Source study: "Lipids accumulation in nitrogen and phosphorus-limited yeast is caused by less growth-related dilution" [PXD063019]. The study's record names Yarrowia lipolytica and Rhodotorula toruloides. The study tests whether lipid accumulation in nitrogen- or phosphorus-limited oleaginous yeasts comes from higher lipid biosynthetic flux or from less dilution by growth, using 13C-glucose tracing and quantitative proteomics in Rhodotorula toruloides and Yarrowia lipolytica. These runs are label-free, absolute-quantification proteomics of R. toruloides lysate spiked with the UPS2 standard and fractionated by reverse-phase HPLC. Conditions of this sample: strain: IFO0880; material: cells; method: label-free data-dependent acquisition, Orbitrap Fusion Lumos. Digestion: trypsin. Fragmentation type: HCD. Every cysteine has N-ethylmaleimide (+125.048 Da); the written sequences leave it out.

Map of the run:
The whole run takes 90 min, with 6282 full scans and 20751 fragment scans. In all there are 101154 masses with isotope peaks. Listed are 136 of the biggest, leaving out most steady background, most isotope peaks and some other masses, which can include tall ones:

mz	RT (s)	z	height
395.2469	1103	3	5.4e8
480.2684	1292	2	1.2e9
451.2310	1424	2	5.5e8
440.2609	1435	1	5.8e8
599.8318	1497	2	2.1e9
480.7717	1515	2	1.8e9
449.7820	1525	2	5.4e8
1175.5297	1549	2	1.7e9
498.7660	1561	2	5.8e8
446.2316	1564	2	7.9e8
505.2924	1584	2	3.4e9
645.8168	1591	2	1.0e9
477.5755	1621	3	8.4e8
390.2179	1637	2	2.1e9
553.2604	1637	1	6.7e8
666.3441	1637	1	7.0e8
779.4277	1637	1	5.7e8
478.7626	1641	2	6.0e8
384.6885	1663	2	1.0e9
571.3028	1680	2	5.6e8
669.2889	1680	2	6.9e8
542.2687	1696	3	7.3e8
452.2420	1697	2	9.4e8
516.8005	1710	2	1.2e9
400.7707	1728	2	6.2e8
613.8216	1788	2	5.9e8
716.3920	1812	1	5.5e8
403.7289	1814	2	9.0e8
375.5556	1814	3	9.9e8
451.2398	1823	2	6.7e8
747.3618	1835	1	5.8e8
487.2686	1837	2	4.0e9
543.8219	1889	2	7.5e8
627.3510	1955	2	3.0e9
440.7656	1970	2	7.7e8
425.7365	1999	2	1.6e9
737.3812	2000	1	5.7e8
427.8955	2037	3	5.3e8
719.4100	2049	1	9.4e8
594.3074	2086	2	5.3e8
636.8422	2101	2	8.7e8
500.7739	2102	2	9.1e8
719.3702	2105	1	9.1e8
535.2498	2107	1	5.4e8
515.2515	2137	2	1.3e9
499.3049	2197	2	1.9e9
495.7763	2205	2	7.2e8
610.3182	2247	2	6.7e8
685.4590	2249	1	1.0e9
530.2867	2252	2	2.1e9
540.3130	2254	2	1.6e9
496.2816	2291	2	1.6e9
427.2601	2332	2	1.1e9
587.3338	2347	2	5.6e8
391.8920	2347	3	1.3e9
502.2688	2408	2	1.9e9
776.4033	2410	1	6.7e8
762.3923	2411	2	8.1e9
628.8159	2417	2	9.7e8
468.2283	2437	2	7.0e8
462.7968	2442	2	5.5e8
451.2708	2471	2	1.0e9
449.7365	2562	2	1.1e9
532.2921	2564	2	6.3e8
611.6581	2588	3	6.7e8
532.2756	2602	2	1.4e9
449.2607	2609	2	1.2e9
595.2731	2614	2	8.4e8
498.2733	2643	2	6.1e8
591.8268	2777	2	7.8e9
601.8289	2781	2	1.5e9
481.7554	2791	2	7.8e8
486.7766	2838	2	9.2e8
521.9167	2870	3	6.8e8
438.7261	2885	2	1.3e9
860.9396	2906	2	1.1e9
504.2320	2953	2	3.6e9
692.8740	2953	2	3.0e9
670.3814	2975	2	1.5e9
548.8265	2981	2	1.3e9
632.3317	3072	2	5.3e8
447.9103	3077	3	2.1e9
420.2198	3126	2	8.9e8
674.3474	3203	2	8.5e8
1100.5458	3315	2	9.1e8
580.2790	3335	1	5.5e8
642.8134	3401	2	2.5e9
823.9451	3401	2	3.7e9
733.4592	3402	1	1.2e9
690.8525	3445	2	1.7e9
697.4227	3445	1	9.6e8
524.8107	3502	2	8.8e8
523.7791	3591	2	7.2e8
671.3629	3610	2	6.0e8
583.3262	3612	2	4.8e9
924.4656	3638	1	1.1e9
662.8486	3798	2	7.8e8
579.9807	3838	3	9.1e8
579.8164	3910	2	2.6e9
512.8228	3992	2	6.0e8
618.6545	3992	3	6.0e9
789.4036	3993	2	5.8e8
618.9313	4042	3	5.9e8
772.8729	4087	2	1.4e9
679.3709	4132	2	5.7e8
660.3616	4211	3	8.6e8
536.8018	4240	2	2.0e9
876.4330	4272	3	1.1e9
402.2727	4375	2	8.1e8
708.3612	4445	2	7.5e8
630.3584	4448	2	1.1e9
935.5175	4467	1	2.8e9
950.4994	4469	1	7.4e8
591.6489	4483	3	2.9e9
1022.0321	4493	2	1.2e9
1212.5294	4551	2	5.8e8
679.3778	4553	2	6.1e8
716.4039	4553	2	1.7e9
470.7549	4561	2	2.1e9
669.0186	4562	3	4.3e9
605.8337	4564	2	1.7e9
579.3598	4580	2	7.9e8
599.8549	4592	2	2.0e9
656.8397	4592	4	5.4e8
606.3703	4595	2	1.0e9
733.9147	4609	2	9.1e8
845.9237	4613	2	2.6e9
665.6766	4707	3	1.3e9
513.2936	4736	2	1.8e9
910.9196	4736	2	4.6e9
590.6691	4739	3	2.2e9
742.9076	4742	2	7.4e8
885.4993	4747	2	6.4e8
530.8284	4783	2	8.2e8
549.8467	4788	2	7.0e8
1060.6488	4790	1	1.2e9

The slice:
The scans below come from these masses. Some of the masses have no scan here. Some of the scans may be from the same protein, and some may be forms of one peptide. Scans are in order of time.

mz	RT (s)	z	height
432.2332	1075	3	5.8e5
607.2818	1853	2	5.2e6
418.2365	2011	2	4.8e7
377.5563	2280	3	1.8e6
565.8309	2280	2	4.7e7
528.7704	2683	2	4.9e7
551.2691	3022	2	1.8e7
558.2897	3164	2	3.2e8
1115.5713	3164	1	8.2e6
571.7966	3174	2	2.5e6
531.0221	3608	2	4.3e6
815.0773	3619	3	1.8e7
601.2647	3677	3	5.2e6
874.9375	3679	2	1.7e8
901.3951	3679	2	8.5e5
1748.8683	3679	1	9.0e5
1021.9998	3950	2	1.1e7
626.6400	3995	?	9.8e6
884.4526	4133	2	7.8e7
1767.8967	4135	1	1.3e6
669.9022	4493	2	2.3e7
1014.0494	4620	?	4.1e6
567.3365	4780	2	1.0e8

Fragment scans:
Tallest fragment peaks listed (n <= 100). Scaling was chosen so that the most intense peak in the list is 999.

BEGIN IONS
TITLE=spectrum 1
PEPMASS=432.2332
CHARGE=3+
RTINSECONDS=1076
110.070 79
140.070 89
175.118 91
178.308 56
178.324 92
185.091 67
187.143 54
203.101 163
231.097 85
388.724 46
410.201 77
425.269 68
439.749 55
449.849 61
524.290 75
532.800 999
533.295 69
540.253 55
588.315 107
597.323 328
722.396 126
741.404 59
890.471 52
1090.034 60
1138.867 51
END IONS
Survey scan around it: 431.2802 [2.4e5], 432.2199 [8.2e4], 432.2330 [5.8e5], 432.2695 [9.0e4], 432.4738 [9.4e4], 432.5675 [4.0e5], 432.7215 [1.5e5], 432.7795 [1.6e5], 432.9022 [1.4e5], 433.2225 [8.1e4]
Proposed peptides:
* TESVRPAEHIR (99%)
From: Aminopeptidase (FGENESH: predicted gene_1.624, A0A0K3C7F8)
Marked peaks:
110.070	H immonium
175.118	y1
203.101	a2
231.097	b2
425.269	y3
439.749	y7++
524.290	y9-NH3++
532.800	y9++
588.315	y10-H2O++
597.323	y10++
722.396	y6

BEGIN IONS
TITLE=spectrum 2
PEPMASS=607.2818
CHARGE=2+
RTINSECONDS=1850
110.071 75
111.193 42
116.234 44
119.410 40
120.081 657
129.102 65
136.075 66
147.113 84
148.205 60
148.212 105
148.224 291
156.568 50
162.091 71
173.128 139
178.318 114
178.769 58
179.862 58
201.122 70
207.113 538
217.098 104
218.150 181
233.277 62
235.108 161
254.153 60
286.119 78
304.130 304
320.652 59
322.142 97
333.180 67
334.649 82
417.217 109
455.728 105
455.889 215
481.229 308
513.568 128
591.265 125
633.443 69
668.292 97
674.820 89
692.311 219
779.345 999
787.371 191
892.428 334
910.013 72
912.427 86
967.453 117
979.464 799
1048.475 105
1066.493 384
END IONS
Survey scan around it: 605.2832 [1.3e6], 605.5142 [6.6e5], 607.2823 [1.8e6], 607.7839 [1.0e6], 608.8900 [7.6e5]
Proposed peptides:
* FSSLSTEEDAK (99%)
From: Aminopeptidase (FGENESH: predicted gene_1.624, A0A0K3C7F8)
Marked peaks:
120.081	F immonium
129.102	y1-H2O
147.113	y1
201.122	y2-NH3
207.113	a2
217.098	b2-H2O
218.150	y2
235.108	b2
304.130	b3-H2O
322.142	b3
333.180	y3
417.217	b4-H2O
481.229	y9-H2O++
591.265	y5
692.311	y6
779.345	y7
892.428	y8
979.464	y9
1048.475	y10-H2O
1066.493	y10

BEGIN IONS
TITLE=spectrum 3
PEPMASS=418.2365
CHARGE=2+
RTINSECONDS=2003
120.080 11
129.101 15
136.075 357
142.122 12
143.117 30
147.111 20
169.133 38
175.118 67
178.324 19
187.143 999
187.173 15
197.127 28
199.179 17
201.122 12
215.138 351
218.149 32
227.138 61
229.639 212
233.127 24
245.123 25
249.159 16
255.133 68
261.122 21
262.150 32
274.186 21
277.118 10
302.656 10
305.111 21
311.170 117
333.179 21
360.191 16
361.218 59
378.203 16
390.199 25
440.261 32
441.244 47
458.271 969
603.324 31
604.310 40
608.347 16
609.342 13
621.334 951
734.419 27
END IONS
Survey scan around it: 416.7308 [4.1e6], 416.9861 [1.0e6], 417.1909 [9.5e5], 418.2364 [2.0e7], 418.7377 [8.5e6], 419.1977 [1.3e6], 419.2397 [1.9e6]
Proposed peptides:
* TLYPVSR (90%)
From: Aminopeptidase (FGENESH: predicted gene_1.624, A0A0K3C7F8)
Marked peaks:
136.075	Y immonium
175.118	y1
187.143	a2
197.127	b2-H2O
215.138	b2
229.639	y4++
233.127	YP-CO internal
245.123	y2-NH3
261.122	YP internal
262.150	y2
302.656	y5-NH3++
311.170	y5++
360.191	b3-H2O
361.218	y3
378.203	b3
440.261	y4-H2O
441.244	y4-NH3
458.271	y4
603.324	y5-H2O
604.310	y5-NH3
621.334	y5
734.419	y6

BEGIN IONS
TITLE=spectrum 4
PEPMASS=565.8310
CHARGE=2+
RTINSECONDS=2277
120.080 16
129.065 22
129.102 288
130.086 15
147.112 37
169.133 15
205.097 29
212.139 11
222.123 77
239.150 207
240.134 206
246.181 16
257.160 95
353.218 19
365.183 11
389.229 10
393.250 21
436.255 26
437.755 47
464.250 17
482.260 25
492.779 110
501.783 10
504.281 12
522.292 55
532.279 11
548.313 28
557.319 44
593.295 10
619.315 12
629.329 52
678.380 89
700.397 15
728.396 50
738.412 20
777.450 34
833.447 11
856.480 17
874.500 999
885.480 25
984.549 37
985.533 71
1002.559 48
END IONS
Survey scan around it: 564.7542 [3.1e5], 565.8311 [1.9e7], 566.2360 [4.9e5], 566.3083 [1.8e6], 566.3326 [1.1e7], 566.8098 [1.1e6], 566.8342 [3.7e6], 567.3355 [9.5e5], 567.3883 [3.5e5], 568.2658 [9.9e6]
Proposed peptides:
* KQPVGVEFVK (99%)
From: peptidylprolyl isomerase (FGENESH: predicted gene_14.150, A0A0K3CM53)
Marked peaks:
120.080	F immonium
129.102	y1-H2O
130.086	y1-NH3
147.112	y1
239.150	b2-H2O
240.134	b2-NH3
246.181	y2
257.160	b2
353.218	PVGV internal
389.229	y7++
393.250	y3
436.255	b4-NH3
437.755	y8++
482.260	PVGVE internal
492.779	b9++
501.783	y9++
504.281	y4-H2O
522.292	y4
557.319	precursor-NH3++
629.329	PVGVEF internal
678.380	y6
738.412	b7
777.450	y7
874.500	y8
885.480	b8
984.549	b9
985.533	y9-NH3
1002.559	y9

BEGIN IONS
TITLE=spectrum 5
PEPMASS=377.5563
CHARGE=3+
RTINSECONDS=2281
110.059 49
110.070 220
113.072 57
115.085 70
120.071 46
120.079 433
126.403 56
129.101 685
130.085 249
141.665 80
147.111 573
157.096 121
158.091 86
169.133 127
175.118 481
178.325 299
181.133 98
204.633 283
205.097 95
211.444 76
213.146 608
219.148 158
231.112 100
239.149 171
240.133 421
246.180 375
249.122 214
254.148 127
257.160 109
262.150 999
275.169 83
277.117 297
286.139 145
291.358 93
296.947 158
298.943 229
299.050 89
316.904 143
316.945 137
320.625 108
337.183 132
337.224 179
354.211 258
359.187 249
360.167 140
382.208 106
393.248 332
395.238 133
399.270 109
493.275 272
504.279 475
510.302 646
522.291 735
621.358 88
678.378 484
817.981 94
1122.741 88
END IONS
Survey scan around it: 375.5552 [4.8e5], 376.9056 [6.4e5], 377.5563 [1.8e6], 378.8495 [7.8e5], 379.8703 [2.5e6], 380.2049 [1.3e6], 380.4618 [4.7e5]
Same neutral mass as scan 4, at another charge and at about the same time. Recurring here: scan 4's b2, y1, y2, y3, y4 and y6.
Proposed peptides:
* KQPVGVEFVK (99%)
From: peptidylprolyl isomerase (FGENESH: predicted gene_14.150, A0A0K3CM53)
Marked peaks:
120.079	b2-H2O++
129.101	y1-H2O
130.085	y1-NH3
147.111	y1
157.096	VG internal
239.149	b2-H2O
240.133	b2-NH3
246.180	y2
249.122	EF-CO internal
254.148	PVG internal
257.160	b2
277.117	EF internal
286.139	GVE internal
337.183	b3-NH3
354.211	b3
382.208	QPVG internal
393.248	y3
493.275	b5-NH3
504.279	y4-H2O
510.302	b5
522.291	y4
621.358	y5
678.378	y6

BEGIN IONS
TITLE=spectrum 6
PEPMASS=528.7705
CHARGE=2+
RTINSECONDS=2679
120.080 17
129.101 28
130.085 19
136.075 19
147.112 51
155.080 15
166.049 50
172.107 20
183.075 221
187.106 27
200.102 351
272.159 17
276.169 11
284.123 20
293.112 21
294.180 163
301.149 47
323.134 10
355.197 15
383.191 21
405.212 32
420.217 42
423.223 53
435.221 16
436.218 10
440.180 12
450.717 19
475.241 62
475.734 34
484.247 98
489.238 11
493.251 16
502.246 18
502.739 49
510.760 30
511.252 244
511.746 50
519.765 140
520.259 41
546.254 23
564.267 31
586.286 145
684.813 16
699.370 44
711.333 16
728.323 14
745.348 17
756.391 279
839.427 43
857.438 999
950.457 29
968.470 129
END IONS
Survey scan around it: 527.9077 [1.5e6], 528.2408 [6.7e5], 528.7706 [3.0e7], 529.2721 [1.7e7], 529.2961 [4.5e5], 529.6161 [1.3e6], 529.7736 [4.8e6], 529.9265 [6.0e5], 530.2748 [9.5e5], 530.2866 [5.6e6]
Proposed peptides:
* AQTGLYEFK (99%)
From: peptidylprolyl isomerase (FGENESH: predicted gene_14.150, A0A0K3CM53)
Marked peaks:
120.080	F immonium
129.101	y1-H2O
130.085	y1-NH3
136.075	Y immonium
147.112	y1
172.107	a2
183.075	b2-NH3
200.102	b2
272.159	TGL internal
276.169	y2-H2O
284.123	b3-NH3
293.112	YE internal
294.180	y2
301.149	b3
405.212	y3-H2O
420.217	y7-H2O++
423.223	y3
435.221	TGLY internal
440.180	YEF internal
484.247	y8-H2O++
493.251	y8++
519.765	precursor-H2O++
520.259	precursor-NH3++
586.286	y4
699.370	y5
745.348	b7-H2O
756.391	y6
839.427	y7-H2O
857.438	y7
968.470	y8-NH3

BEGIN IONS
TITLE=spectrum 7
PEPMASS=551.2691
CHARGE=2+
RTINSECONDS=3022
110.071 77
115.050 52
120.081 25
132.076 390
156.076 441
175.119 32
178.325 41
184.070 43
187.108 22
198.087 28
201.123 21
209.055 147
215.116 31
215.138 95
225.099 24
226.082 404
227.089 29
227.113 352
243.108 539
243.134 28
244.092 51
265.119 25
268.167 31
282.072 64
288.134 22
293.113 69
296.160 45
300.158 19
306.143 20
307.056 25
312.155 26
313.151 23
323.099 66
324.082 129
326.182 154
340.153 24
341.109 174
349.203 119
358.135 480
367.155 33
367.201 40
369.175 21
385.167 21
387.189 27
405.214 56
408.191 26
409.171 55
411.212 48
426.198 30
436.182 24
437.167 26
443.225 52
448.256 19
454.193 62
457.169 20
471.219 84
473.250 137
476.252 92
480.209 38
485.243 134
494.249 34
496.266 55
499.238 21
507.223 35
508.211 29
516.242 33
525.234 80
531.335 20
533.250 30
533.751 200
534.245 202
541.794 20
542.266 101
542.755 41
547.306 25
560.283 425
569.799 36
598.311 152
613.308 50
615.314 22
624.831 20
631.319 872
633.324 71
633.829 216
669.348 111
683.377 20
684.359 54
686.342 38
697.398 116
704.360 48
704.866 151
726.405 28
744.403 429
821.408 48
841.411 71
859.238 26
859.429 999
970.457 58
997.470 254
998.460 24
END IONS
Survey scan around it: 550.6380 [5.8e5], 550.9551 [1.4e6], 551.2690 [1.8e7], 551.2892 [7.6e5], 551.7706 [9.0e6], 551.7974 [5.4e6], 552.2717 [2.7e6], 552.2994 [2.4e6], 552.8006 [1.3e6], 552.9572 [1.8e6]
Proposed peptides:
* NQDIASFVAH (99%)
From: Aminopeptidase (FGENESH: predicted gene_1.624, A0A0K3C7F8)
Marked peaks:
110.071	H immonium
120.081	F immonium
156.076	y1
215.116	a2
225.099	b2-H2O
226.082	b2-NH3
227.113	y2
243.108	b2
244.092	QD internal
288.134	ASF-H2O internal
306.143	ASF internal
326.182	y3
341.109	b3-NH3
358.135	b3
387.189	DIAS internal
405.214	ASFV internal
443.225	a4
454.193	b4-NH3
471.219	b4
473.250	y4
485.243	y9-H2O++
494.249	y9++
525.234	b5-NH3
542.755	precursor-NH3++
560.283	y5
613.308	y6-H2O
631.319	y6
744.403	y7
841.411	y8-H2O
859.429	y8
970.457	y9-NH3

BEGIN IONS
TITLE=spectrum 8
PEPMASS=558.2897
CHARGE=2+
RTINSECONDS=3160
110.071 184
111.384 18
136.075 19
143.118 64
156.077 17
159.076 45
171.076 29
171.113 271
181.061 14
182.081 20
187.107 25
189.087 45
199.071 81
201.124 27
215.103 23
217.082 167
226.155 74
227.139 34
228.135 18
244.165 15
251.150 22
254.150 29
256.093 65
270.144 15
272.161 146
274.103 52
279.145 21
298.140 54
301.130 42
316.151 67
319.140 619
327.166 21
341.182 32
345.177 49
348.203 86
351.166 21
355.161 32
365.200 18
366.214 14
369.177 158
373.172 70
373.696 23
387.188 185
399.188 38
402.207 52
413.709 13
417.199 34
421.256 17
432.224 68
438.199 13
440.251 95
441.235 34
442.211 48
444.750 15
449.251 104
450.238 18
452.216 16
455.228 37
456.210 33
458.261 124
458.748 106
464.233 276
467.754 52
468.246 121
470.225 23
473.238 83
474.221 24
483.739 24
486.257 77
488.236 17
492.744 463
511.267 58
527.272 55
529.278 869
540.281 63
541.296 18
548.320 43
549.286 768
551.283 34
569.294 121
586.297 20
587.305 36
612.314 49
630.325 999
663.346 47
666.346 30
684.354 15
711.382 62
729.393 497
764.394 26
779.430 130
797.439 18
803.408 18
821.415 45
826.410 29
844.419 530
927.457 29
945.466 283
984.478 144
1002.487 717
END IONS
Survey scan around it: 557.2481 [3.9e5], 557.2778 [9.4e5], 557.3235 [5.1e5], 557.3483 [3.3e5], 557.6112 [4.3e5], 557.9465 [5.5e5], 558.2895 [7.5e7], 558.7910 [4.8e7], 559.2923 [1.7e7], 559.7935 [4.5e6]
Proposed peptides:
* LGTDVTPIHY (99%)
From: Aminopeptidase (FGENESH: predicted gene_1.624, A0A0K3C7F8)
Marked peaks:
110.071	H immonium
136.075	Y immonium
143.118	a2
159.076	GT internal
171.113	b2
182.081	y1
187.107	DV-CO internal
189.087	TD-CO internal
199.071	TD-H2O internal
201.124	VT internal
215.103	DV internal
217.082	TD internal
244.165	a3
251.150	IH internal
254.150	b3-H2O
256.093	GTD-H2O internal
272.161	b3
274.103	GTD internal
298.140	TDV-H2O internal
301.130	y2-H2O
316.151	TDV internal
319.140	y2
348.203	PIH internal
365.200	y6++
369.177	b4-H2O
373.172	GTDV internal
387.188	b4
413.709	y7-H2O++
417.199	TDVT internal
432.224	y3
449.251	TPIH internal
458.261	a5
458.748	b9-H2O++
464.233	y8-H2O++
467.754	b9++
468.246	b5-H2O
473.238	y8++
486.257	b5
492.744	y9-H2O++
511.267	y4-H2O
529.278	y4
549.286	precursor-H2O++
569.294	b6-H2O
587.305	b6
612.314	y5-H2O
630.325	y5
666.346	b7-H2O
684.354	b7
711.382	y6-H2O
729.393	y6
779.430	b8-H2O
797.439	b8
826.410	y7-H2O
844.419	y7
927.457	y8-H2O
945.466	y8
984.478	y9-H2O
1002.487	y9

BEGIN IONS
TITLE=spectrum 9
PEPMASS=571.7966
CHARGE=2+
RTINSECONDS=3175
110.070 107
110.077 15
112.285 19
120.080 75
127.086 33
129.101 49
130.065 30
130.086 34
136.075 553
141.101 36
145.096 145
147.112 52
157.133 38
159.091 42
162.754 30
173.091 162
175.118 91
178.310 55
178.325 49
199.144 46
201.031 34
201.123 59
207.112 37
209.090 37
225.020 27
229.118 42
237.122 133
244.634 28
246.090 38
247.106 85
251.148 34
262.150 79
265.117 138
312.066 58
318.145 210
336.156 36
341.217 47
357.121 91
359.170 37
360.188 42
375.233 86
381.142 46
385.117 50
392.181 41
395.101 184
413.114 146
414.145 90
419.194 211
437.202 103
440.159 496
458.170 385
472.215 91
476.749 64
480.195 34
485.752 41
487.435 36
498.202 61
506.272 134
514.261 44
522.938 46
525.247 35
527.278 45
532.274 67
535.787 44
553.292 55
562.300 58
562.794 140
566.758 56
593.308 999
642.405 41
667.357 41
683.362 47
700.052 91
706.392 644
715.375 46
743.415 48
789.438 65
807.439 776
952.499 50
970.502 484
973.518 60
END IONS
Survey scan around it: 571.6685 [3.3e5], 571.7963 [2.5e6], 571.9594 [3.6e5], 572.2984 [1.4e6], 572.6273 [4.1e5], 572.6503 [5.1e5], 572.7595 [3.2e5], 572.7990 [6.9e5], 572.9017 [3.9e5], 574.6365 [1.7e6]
Proposed peptides:
* ATYTISMISR (99%)
From: Aminopeptidase (FGENESH: predicted gene_1.624, A0A0K3C7F8)
Marked peaks:
136.075	Y immonium
145.096	a2
173.091	b2
175.118	y1
201.123	IS internal
237.122	TY-CO internal
247.106	TY-H2O internal
262.150	y2
265.117	TY internal
318.145	b3-H2O
336.156	b3
375.233	y3
419.194	b4-H2O
437.202	b4
476.749	y8-H2O++
485.752	y8++
506.272	y4
527.278	y9-H2O++
532.274	b5-H2O
562.794	precursor-H2O++
593.308	y5
706.392	y6
789.438	y7-H2O
807.439	y7
952.499	y8-H2O
970.502	y8

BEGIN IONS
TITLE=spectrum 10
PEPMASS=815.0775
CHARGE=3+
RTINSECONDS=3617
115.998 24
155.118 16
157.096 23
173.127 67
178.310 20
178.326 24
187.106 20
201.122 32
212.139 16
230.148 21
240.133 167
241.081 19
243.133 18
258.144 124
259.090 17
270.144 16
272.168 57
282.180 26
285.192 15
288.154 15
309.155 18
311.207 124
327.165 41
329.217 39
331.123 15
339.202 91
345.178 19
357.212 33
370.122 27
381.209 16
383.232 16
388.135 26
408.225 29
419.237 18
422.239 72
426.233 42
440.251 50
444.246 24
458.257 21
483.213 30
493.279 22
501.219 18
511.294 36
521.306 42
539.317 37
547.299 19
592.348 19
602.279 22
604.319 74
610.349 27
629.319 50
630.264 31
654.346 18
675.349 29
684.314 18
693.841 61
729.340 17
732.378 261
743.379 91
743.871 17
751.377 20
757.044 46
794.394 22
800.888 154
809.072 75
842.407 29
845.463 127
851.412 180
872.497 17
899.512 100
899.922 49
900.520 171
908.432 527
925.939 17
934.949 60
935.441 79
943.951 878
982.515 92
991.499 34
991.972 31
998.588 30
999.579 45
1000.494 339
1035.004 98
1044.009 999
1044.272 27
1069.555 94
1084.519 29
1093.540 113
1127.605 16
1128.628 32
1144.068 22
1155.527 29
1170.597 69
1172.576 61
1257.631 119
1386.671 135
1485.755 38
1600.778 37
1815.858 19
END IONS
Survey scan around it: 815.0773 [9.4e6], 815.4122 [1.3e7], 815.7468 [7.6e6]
Proposed peptides:
* VGTVSLANTDVESTSHLGAGGAFPR (99%)
From: Aminopeptidase (FGENESH: predicted gene_1.624, A0A0K3C7F8)
Marked peaks:
157.096	b2
173.127	TV-CO internal
187.106	VS internal
201.122	TV internal
230.148	a3
240.133	b3-H2O
258.144	b3
270.144	TVS-H2O internal
272.168	y2
288.154	TVS internal
329.217	a4
331.123	NTD internal
339.202	b4-H2O
345.178	GTVS internal
357.212	b4
419.237	y3
426.233	b5-H2O
444.246	b5
539.317	b6-H2O
547.299	y5
604.319	y6
610.349	b7-H2O
629.319	y13++
675.349	y7
693.841	y14++
732.378	y8
743.379	y15++
800.888	y16++
809.072	precursor-H2O+++
842.407	y17-H2O++
845.463	y9
851.412	y17++
899.922	y18-NH3++
908.432	y18++
934.949	y19-H2O++
935.441	y19-NH3++
943.951	y19++
982.515	y10
991.972	y20-NH3++
1000.494	y20++
1035.004	y21-H2O++
1044.009	y21++
1069.555	y11
1093.540	y22++
1144.068	y23++
1170.597	y12
1172.576	y24++
1257.631	y13
1386.671	y14
1485.755	y15
1600.778	y16
1815.858	y18
Likely interfering peptide: EEELEVPEGVTVAVK [z=2] - b2 259.090, b3 388.135, b4 501.219, b5 630.264, y9 899.512, y10 998.588

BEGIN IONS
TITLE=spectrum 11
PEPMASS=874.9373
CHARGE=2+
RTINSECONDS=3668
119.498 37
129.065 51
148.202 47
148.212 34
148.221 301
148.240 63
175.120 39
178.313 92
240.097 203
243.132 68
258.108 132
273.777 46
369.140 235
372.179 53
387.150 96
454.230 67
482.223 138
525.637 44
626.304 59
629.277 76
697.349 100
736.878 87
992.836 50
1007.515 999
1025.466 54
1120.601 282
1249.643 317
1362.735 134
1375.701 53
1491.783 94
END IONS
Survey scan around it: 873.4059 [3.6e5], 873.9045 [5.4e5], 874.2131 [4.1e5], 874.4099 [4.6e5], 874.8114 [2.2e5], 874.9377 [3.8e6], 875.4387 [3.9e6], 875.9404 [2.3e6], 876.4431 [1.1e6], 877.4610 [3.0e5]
Proposed peptides:
* EQEIELPNVANTTYK (99%)
From: Aminopeptidase (FGENESH: predicted gene_1.624, A0A0K3C7F8)
Marked peaks:
240.097	b2-H2O
243.132	EI internal
258.108	b2
369.140	b3-H2O
372.179	EIE internal
387.150	b3
454.230	ELPN internal
482.223	b4-H2O
629.277	b5
697.349	y6
1007.515	y9
1120.601	y10
1249.643	y11
1362.735	y12
1491.783	y13

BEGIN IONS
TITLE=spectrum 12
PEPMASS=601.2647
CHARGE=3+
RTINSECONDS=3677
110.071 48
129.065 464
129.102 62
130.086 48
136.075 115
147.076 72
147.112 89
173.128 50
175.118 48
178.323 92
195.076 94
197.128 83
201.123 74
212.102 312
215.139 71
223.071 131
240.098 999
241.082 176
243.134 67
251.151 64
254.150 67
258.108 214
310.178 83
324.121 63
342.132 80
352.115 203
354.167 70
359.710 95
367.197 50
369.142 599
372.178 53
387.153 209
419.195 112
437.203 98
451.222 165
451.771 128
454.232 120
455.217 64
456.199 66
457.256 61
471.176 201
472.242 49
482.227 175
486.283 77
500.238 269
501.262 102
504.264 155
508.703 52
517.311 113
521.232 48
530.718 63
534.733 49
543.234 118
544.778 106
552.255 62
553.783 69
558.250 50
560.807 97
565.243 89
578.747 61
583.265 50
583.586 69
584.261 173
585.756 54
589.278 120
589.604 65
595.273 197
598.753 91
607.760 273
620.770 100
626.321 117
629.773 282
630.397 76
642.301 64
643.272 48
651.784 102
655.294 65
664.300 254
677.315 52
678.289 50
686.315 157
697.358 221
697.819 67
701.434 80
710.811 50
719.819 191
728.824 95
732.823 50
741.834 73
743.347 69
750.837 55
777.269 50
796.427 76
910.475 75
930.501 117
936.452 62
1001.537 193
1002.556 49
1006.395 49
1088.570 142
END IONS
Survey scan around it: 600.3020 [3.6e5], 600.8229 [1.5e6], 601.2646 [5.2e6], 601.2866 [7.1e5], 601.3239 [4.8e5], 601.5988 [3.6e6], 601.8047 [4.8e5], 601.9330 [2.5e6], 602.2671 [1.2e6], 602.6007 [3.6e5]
Against scan 11, this peptide measures about 52.91 Da heavier. The peaks in common include that scan's b2, b3 and y6.
Proposed peptides:
* EQEIELPNVANTTYK with an iron(III) ion in place of three protons (+52.911 Da); the site is not settled (90%)
From: Aminopeptidase (FGENESH: predicted gene_1.624, A0A0K3C7F8)
Marked peaks:
129.102	y1-H2O
130.086	y1-NH3
136.075	Y immonium
147.112	y1
240.098	b2-H2O
241.082	b2-NH3
258.108	b2
310.178	y2
369.142	b3-H2O
387.153	b3
472.242	a4
482.227	b4-H2O
500.238	b4
504.264	y9++
560.807	y10++
626.321	y5
643.272	y11-NH3++
651.784	y11++
697.358	y6
777.269	b6-H2O
796.427	y7
910.475	y8

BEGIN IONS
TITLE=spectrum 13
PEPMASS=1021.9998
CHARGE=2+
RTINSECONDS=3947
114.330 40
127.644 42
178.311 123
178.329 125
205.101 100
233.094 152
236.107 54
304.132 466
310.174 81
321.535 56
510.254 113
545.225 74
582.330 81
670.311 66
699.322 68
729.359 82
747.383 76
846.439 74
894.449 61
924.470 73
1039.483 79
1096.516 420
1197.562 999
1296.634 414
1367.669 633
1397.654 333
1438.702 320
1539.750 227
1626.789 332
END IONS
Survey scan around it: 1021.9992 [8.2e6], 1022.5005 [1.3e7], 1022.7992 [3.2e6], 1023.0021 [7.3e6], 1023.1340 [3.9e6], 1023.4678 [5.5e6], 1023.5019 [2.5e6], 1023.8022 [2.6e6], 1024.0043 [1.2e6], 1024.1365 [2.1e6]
Proposed peptides:
* TMAISTAAVTGDEATLAEYK (99%)
From: Aminopeptidase (FGENESH: predicted gene_1.624, A0A0K3C7F8)
Marked peaks:
205.101	a2
233.094	b2
304.132	b3
310.174	y2
510.254	y4
729.359	b8-H2O
846.439	b9
924.470	y8
1039.483	y9
1096.516	y10
1197.562	y11
1296.634	y12
1367.669	y13
1438.702	y14
1539.750	y15
1626.789	y16

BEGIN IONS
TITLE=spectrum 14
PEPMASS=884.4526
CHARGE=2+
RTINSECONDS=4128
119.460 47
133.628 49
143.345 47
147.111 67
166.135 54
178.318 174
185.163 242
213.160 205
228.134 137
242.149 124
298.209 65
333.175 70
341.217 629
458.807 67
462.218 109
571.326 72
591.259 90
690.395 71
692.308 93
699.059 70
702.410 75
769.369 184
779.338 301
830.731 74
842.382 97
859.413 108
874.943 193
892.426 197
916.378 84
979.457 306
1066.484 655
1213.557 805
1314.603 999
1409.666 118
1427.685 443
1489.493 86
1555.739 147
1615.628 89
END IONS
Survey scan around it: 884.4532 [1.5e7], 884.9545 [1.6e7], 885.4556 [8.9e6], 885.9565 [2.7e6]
Against scan 2, this peptide measures about 554.34 Da heavier. Shared peaks include scan 2's y1, y3, y5, y6, y7, y8, y9 and y10.
Proposed peptides:
* IVQLTFSSLSTEEDAK (99%)
From: Aminopeptidase (FGENESH: predicted gene_1.624, A0A0K3C7F8)
Marked peaks:
147.111	y1
185.163	a2
213.160	b2
228.134	VQ internal
242.149	QL internal
333.175	y3
341.217	b3
462.218	y4
591.259	y5
692.308	y6
702.410	b6
769.369	y14-H2O++
779.338	y7
892.426	y8
979.457	y9
1066.484	y10
1213.557	y11
1314.603	y12
1409.666	y13-H2O
1427.685	y13
1555.739	y14

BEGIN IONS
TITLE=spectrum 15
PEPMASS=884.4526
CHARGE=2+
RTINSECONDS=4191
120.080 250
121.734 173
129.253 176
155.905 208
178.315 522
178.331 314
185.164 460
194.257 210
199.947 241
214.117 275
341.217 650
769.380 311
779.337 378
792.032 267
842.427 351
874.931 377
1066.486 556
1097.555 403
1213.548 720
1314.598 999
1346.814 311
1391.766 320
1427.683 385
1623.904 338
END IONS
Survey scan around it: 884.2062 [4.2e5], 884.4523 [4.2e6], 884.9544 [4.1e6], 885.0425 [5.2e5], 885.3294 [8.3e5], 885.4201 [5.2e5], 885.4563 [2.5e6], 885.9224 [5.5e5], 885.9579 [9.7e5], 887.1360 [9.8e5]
Same precursor as scan 14. The peaks in common include scan 14's b3, y7, y10, y11, y12 and y13.
Proposed peptides:
* IVQLTFSSLSTEEDAK (90%)
From: Aminopeptidase (FGENESH: predicted gene_1.624, A0A0K3C7F8)
Marked peaks:
120.080	F immonium
185.164	a2
341.217	b3
779.337	y7
1066.486	y10
1213.548	y11
1314.598	y12
1427.683	y13

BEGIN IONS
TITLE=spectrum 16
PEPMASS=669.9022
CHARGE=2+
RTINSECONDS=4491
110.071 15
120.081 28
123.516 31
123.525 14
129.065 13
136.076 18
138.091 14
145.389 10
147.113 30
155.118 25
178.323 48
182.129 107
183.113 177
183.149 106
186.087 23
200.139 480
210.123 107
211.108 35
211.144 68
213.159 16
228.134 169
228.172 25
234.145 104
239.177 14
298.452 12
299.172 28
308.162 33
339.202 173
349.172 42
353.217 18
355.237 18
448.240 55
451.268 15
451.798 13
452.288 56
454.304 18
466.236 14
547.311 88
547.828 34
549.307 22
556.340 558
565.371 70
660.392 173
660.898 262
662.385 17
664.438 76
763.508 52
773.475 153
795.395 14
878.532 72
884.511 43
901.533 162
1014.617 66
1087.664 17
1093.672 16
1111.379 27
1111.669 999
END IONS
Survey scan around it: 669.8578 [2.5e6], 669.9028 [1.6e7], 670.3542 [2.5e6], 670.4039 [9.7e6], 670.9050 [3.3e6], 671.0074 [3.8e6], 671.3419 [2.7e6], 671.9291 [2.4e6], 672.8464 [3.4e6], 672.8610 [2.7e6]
Proposed peptides:
* QVPLQILVVDSK (99%)
From: Aminopeptidase (FGENESH: predicted gene_1.624, A0A0K3C7F8)
Marked peaks:
147.113	y1
183.149	PL-CO internal
200.139	a2
210.123	b2-H2O
211.108	b2-NH3
211.144	PL internal
213.159	LV internal
228.134	b2
234.145	y2
308.162	b3-NH3
339.202	PLQ internal
349.172	y3
355.237	LQI internal
448.240	y4
451.268	y8++
452.288	PLQI internal
454.304	QILV internal
547.311	y5
547.828	y10-NH3++
549.307	b5-NH3
556.340	y10++
565.371	PLQIL internal
660.392	y6
660.898	precursor-H2O++
662.385	b6-NH3
664.438	PLQILV internal
773.475	y7
884.511	y8-NH3
901.533	y8
1014.617	y9
1111.669	y10

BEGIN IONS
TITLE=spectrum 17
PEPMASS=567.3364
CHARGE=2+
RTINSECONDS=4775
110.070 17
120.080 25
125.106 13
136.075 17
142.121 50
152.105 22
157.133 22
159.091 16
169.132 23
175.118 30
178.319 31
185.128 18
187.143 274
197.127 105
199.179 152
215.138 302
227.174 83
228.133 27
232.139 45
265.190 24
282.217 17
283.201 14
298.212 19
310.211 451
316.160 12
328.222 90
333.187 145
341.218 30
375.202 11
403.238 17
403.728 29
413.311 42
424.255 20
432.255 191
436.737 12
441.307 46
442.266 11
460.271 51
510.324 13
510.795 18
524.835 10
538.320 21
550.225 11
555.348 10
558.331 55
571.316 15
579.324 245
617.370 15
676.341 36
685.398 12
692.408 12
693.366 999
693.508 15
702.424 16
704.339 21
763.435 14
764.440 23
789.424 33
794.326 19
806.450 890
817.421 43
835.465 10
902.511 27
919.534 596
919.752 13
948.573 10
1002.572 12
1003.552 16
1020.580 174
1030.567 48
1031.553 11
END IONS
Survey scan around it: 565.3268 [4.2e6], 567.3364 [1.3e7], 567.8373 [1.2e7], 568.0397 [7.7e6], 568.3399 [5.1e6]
Proposed peptides:
* LTIINFVTGR (99%)
From: peptidylprolyl isomerase (FGENESH: predicted gene_14.150, A0A0K3CM53)
Marked peaks:
120.080	F immonium
175.118	y1
187.143	a2
197.127	b2-H2O
199.179	II-CO internal
215.138	b2
227.174	II internal
228.133	IN internal
232.139	y2
310.211	b3-H2O
316.160	y3-NH3
328.222	b3
333.187	y3
341.218	IIN internal
375.202	INF internal
403.728	y7++
413.311	a4
432.255	y4
441.307	b4
442.266	TIIN internal
460.271	y8++
510.795	y9++
538.320	b5-NH3
555.348	b5
558.331	precursor-H2O++
579.324	y5
676.341	y6-NH3
693.366	y6
789.424	y7-NH3
806.450	y7
902.511	y8-NH3
919.534	y8
1002.572	y9-H2O
1003.552	y9-NH3
1020.580	y9

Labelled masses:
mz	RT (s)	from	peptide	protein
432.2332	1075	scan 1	TESVRPAEHIR	Aminopeptidase (A0A0K3C7F8)
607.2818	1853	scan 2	FSSLSTEEDAK	Aminopeptidase (A0A0K3C7F8)
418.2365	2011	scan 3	TLYPVSR	Aminopeptidase (A0A0K3C7F8)
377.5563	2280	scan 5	KQPVGVEFVK	peptidylprolyl isomerase (A0A0K3CM53)
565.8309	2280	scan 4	KQPVGVEFVK	peptidylprolyl isomerase (A0A0K3CM53)
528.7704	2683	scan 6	AQTGLYEFK	peptidylprolyl isomerase (A0A0K3CM53)
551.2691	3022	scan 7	NQDIASFVAH	Aminopeptidase (A0A0K3C7F8)
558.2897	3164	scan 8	LGTDVTPIHY	Aminopeptidase (A0A0K3C7F8)
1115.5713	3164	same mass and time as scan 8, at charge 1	LGTDVTPIHY	Aminopeptidase (A0A0K3C7F8)
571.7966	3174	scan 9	ATYTISMISR	Aminopeptidase (A0A0K3C7F8)
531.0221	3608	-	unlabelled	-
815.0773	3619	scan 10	VGTVSLANTDVESTSHLGAGGAFPR	Aminopeptidase (A0A0K3C7F8)
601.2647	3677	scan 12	EQEIELPNVANTTYK + an iron(III) ion in place of three protons (+52.911 Da) (site open)	Aminopeptidase (A0A0K3C7F8)
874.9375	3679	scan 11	EQEIELPNVANTTYK	Aminopeptidase (A0A0K3C7F8)
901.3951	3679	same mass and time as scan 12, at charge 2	EQEIELPNVANTTYK with an iron(III) ion in place of three protons (+52.911 Da) (unlocalised)	Aminopeptidase (A0A0K3C7F8)
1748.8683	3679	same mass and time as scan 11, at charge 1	EQEIELPNVANTTYK	Aminopeptidase (A0A0K3C7F8)
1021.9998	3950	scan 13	TMAISTAAVTGDEATLAEYK	Aminopeptidase (A0A0K3C7F8)
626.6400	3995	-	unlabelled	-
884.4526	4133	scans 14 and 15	IVQLTFSSLSTEEDAK	Aminopeptidase (A0A0K3C7F8)
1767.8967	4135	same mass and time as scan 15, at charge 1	IVQLTFSSLSTEEDAK	Aminopeptidase (A0A0K3C7F8)
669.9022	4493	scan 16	QVPLQILVVDSK	Aminopeptidase (A0A0K3C7F8)
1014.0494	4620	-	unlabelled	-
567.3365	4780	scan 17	LTIINFVTGR	peptidylprolyl isomerase (A0A0K3CM53)

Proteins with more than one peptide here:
- Scans 1, 2, 3, 7, 8, 9, 10, 11, 12, 13, 14, 15 and 16: 11 peptides of Aminopeptidase (FGENESH: predicted gene_1.624, A0A0K3C7F8). These scans cover residues 13-22, 74-84, 163-197, 555-566, 582-596, 607-613, 728-747, 829-838 and 873-888 of its 938 residues.
- Scans 4, 5, 6 and 17: 3 peptides of peptidylprolyl isomerase (FGENESH: predicted gene_14.150, A0A0K3CM53). These scans cover residues 126-135, 288-296 and 324-333 of its 677 residues.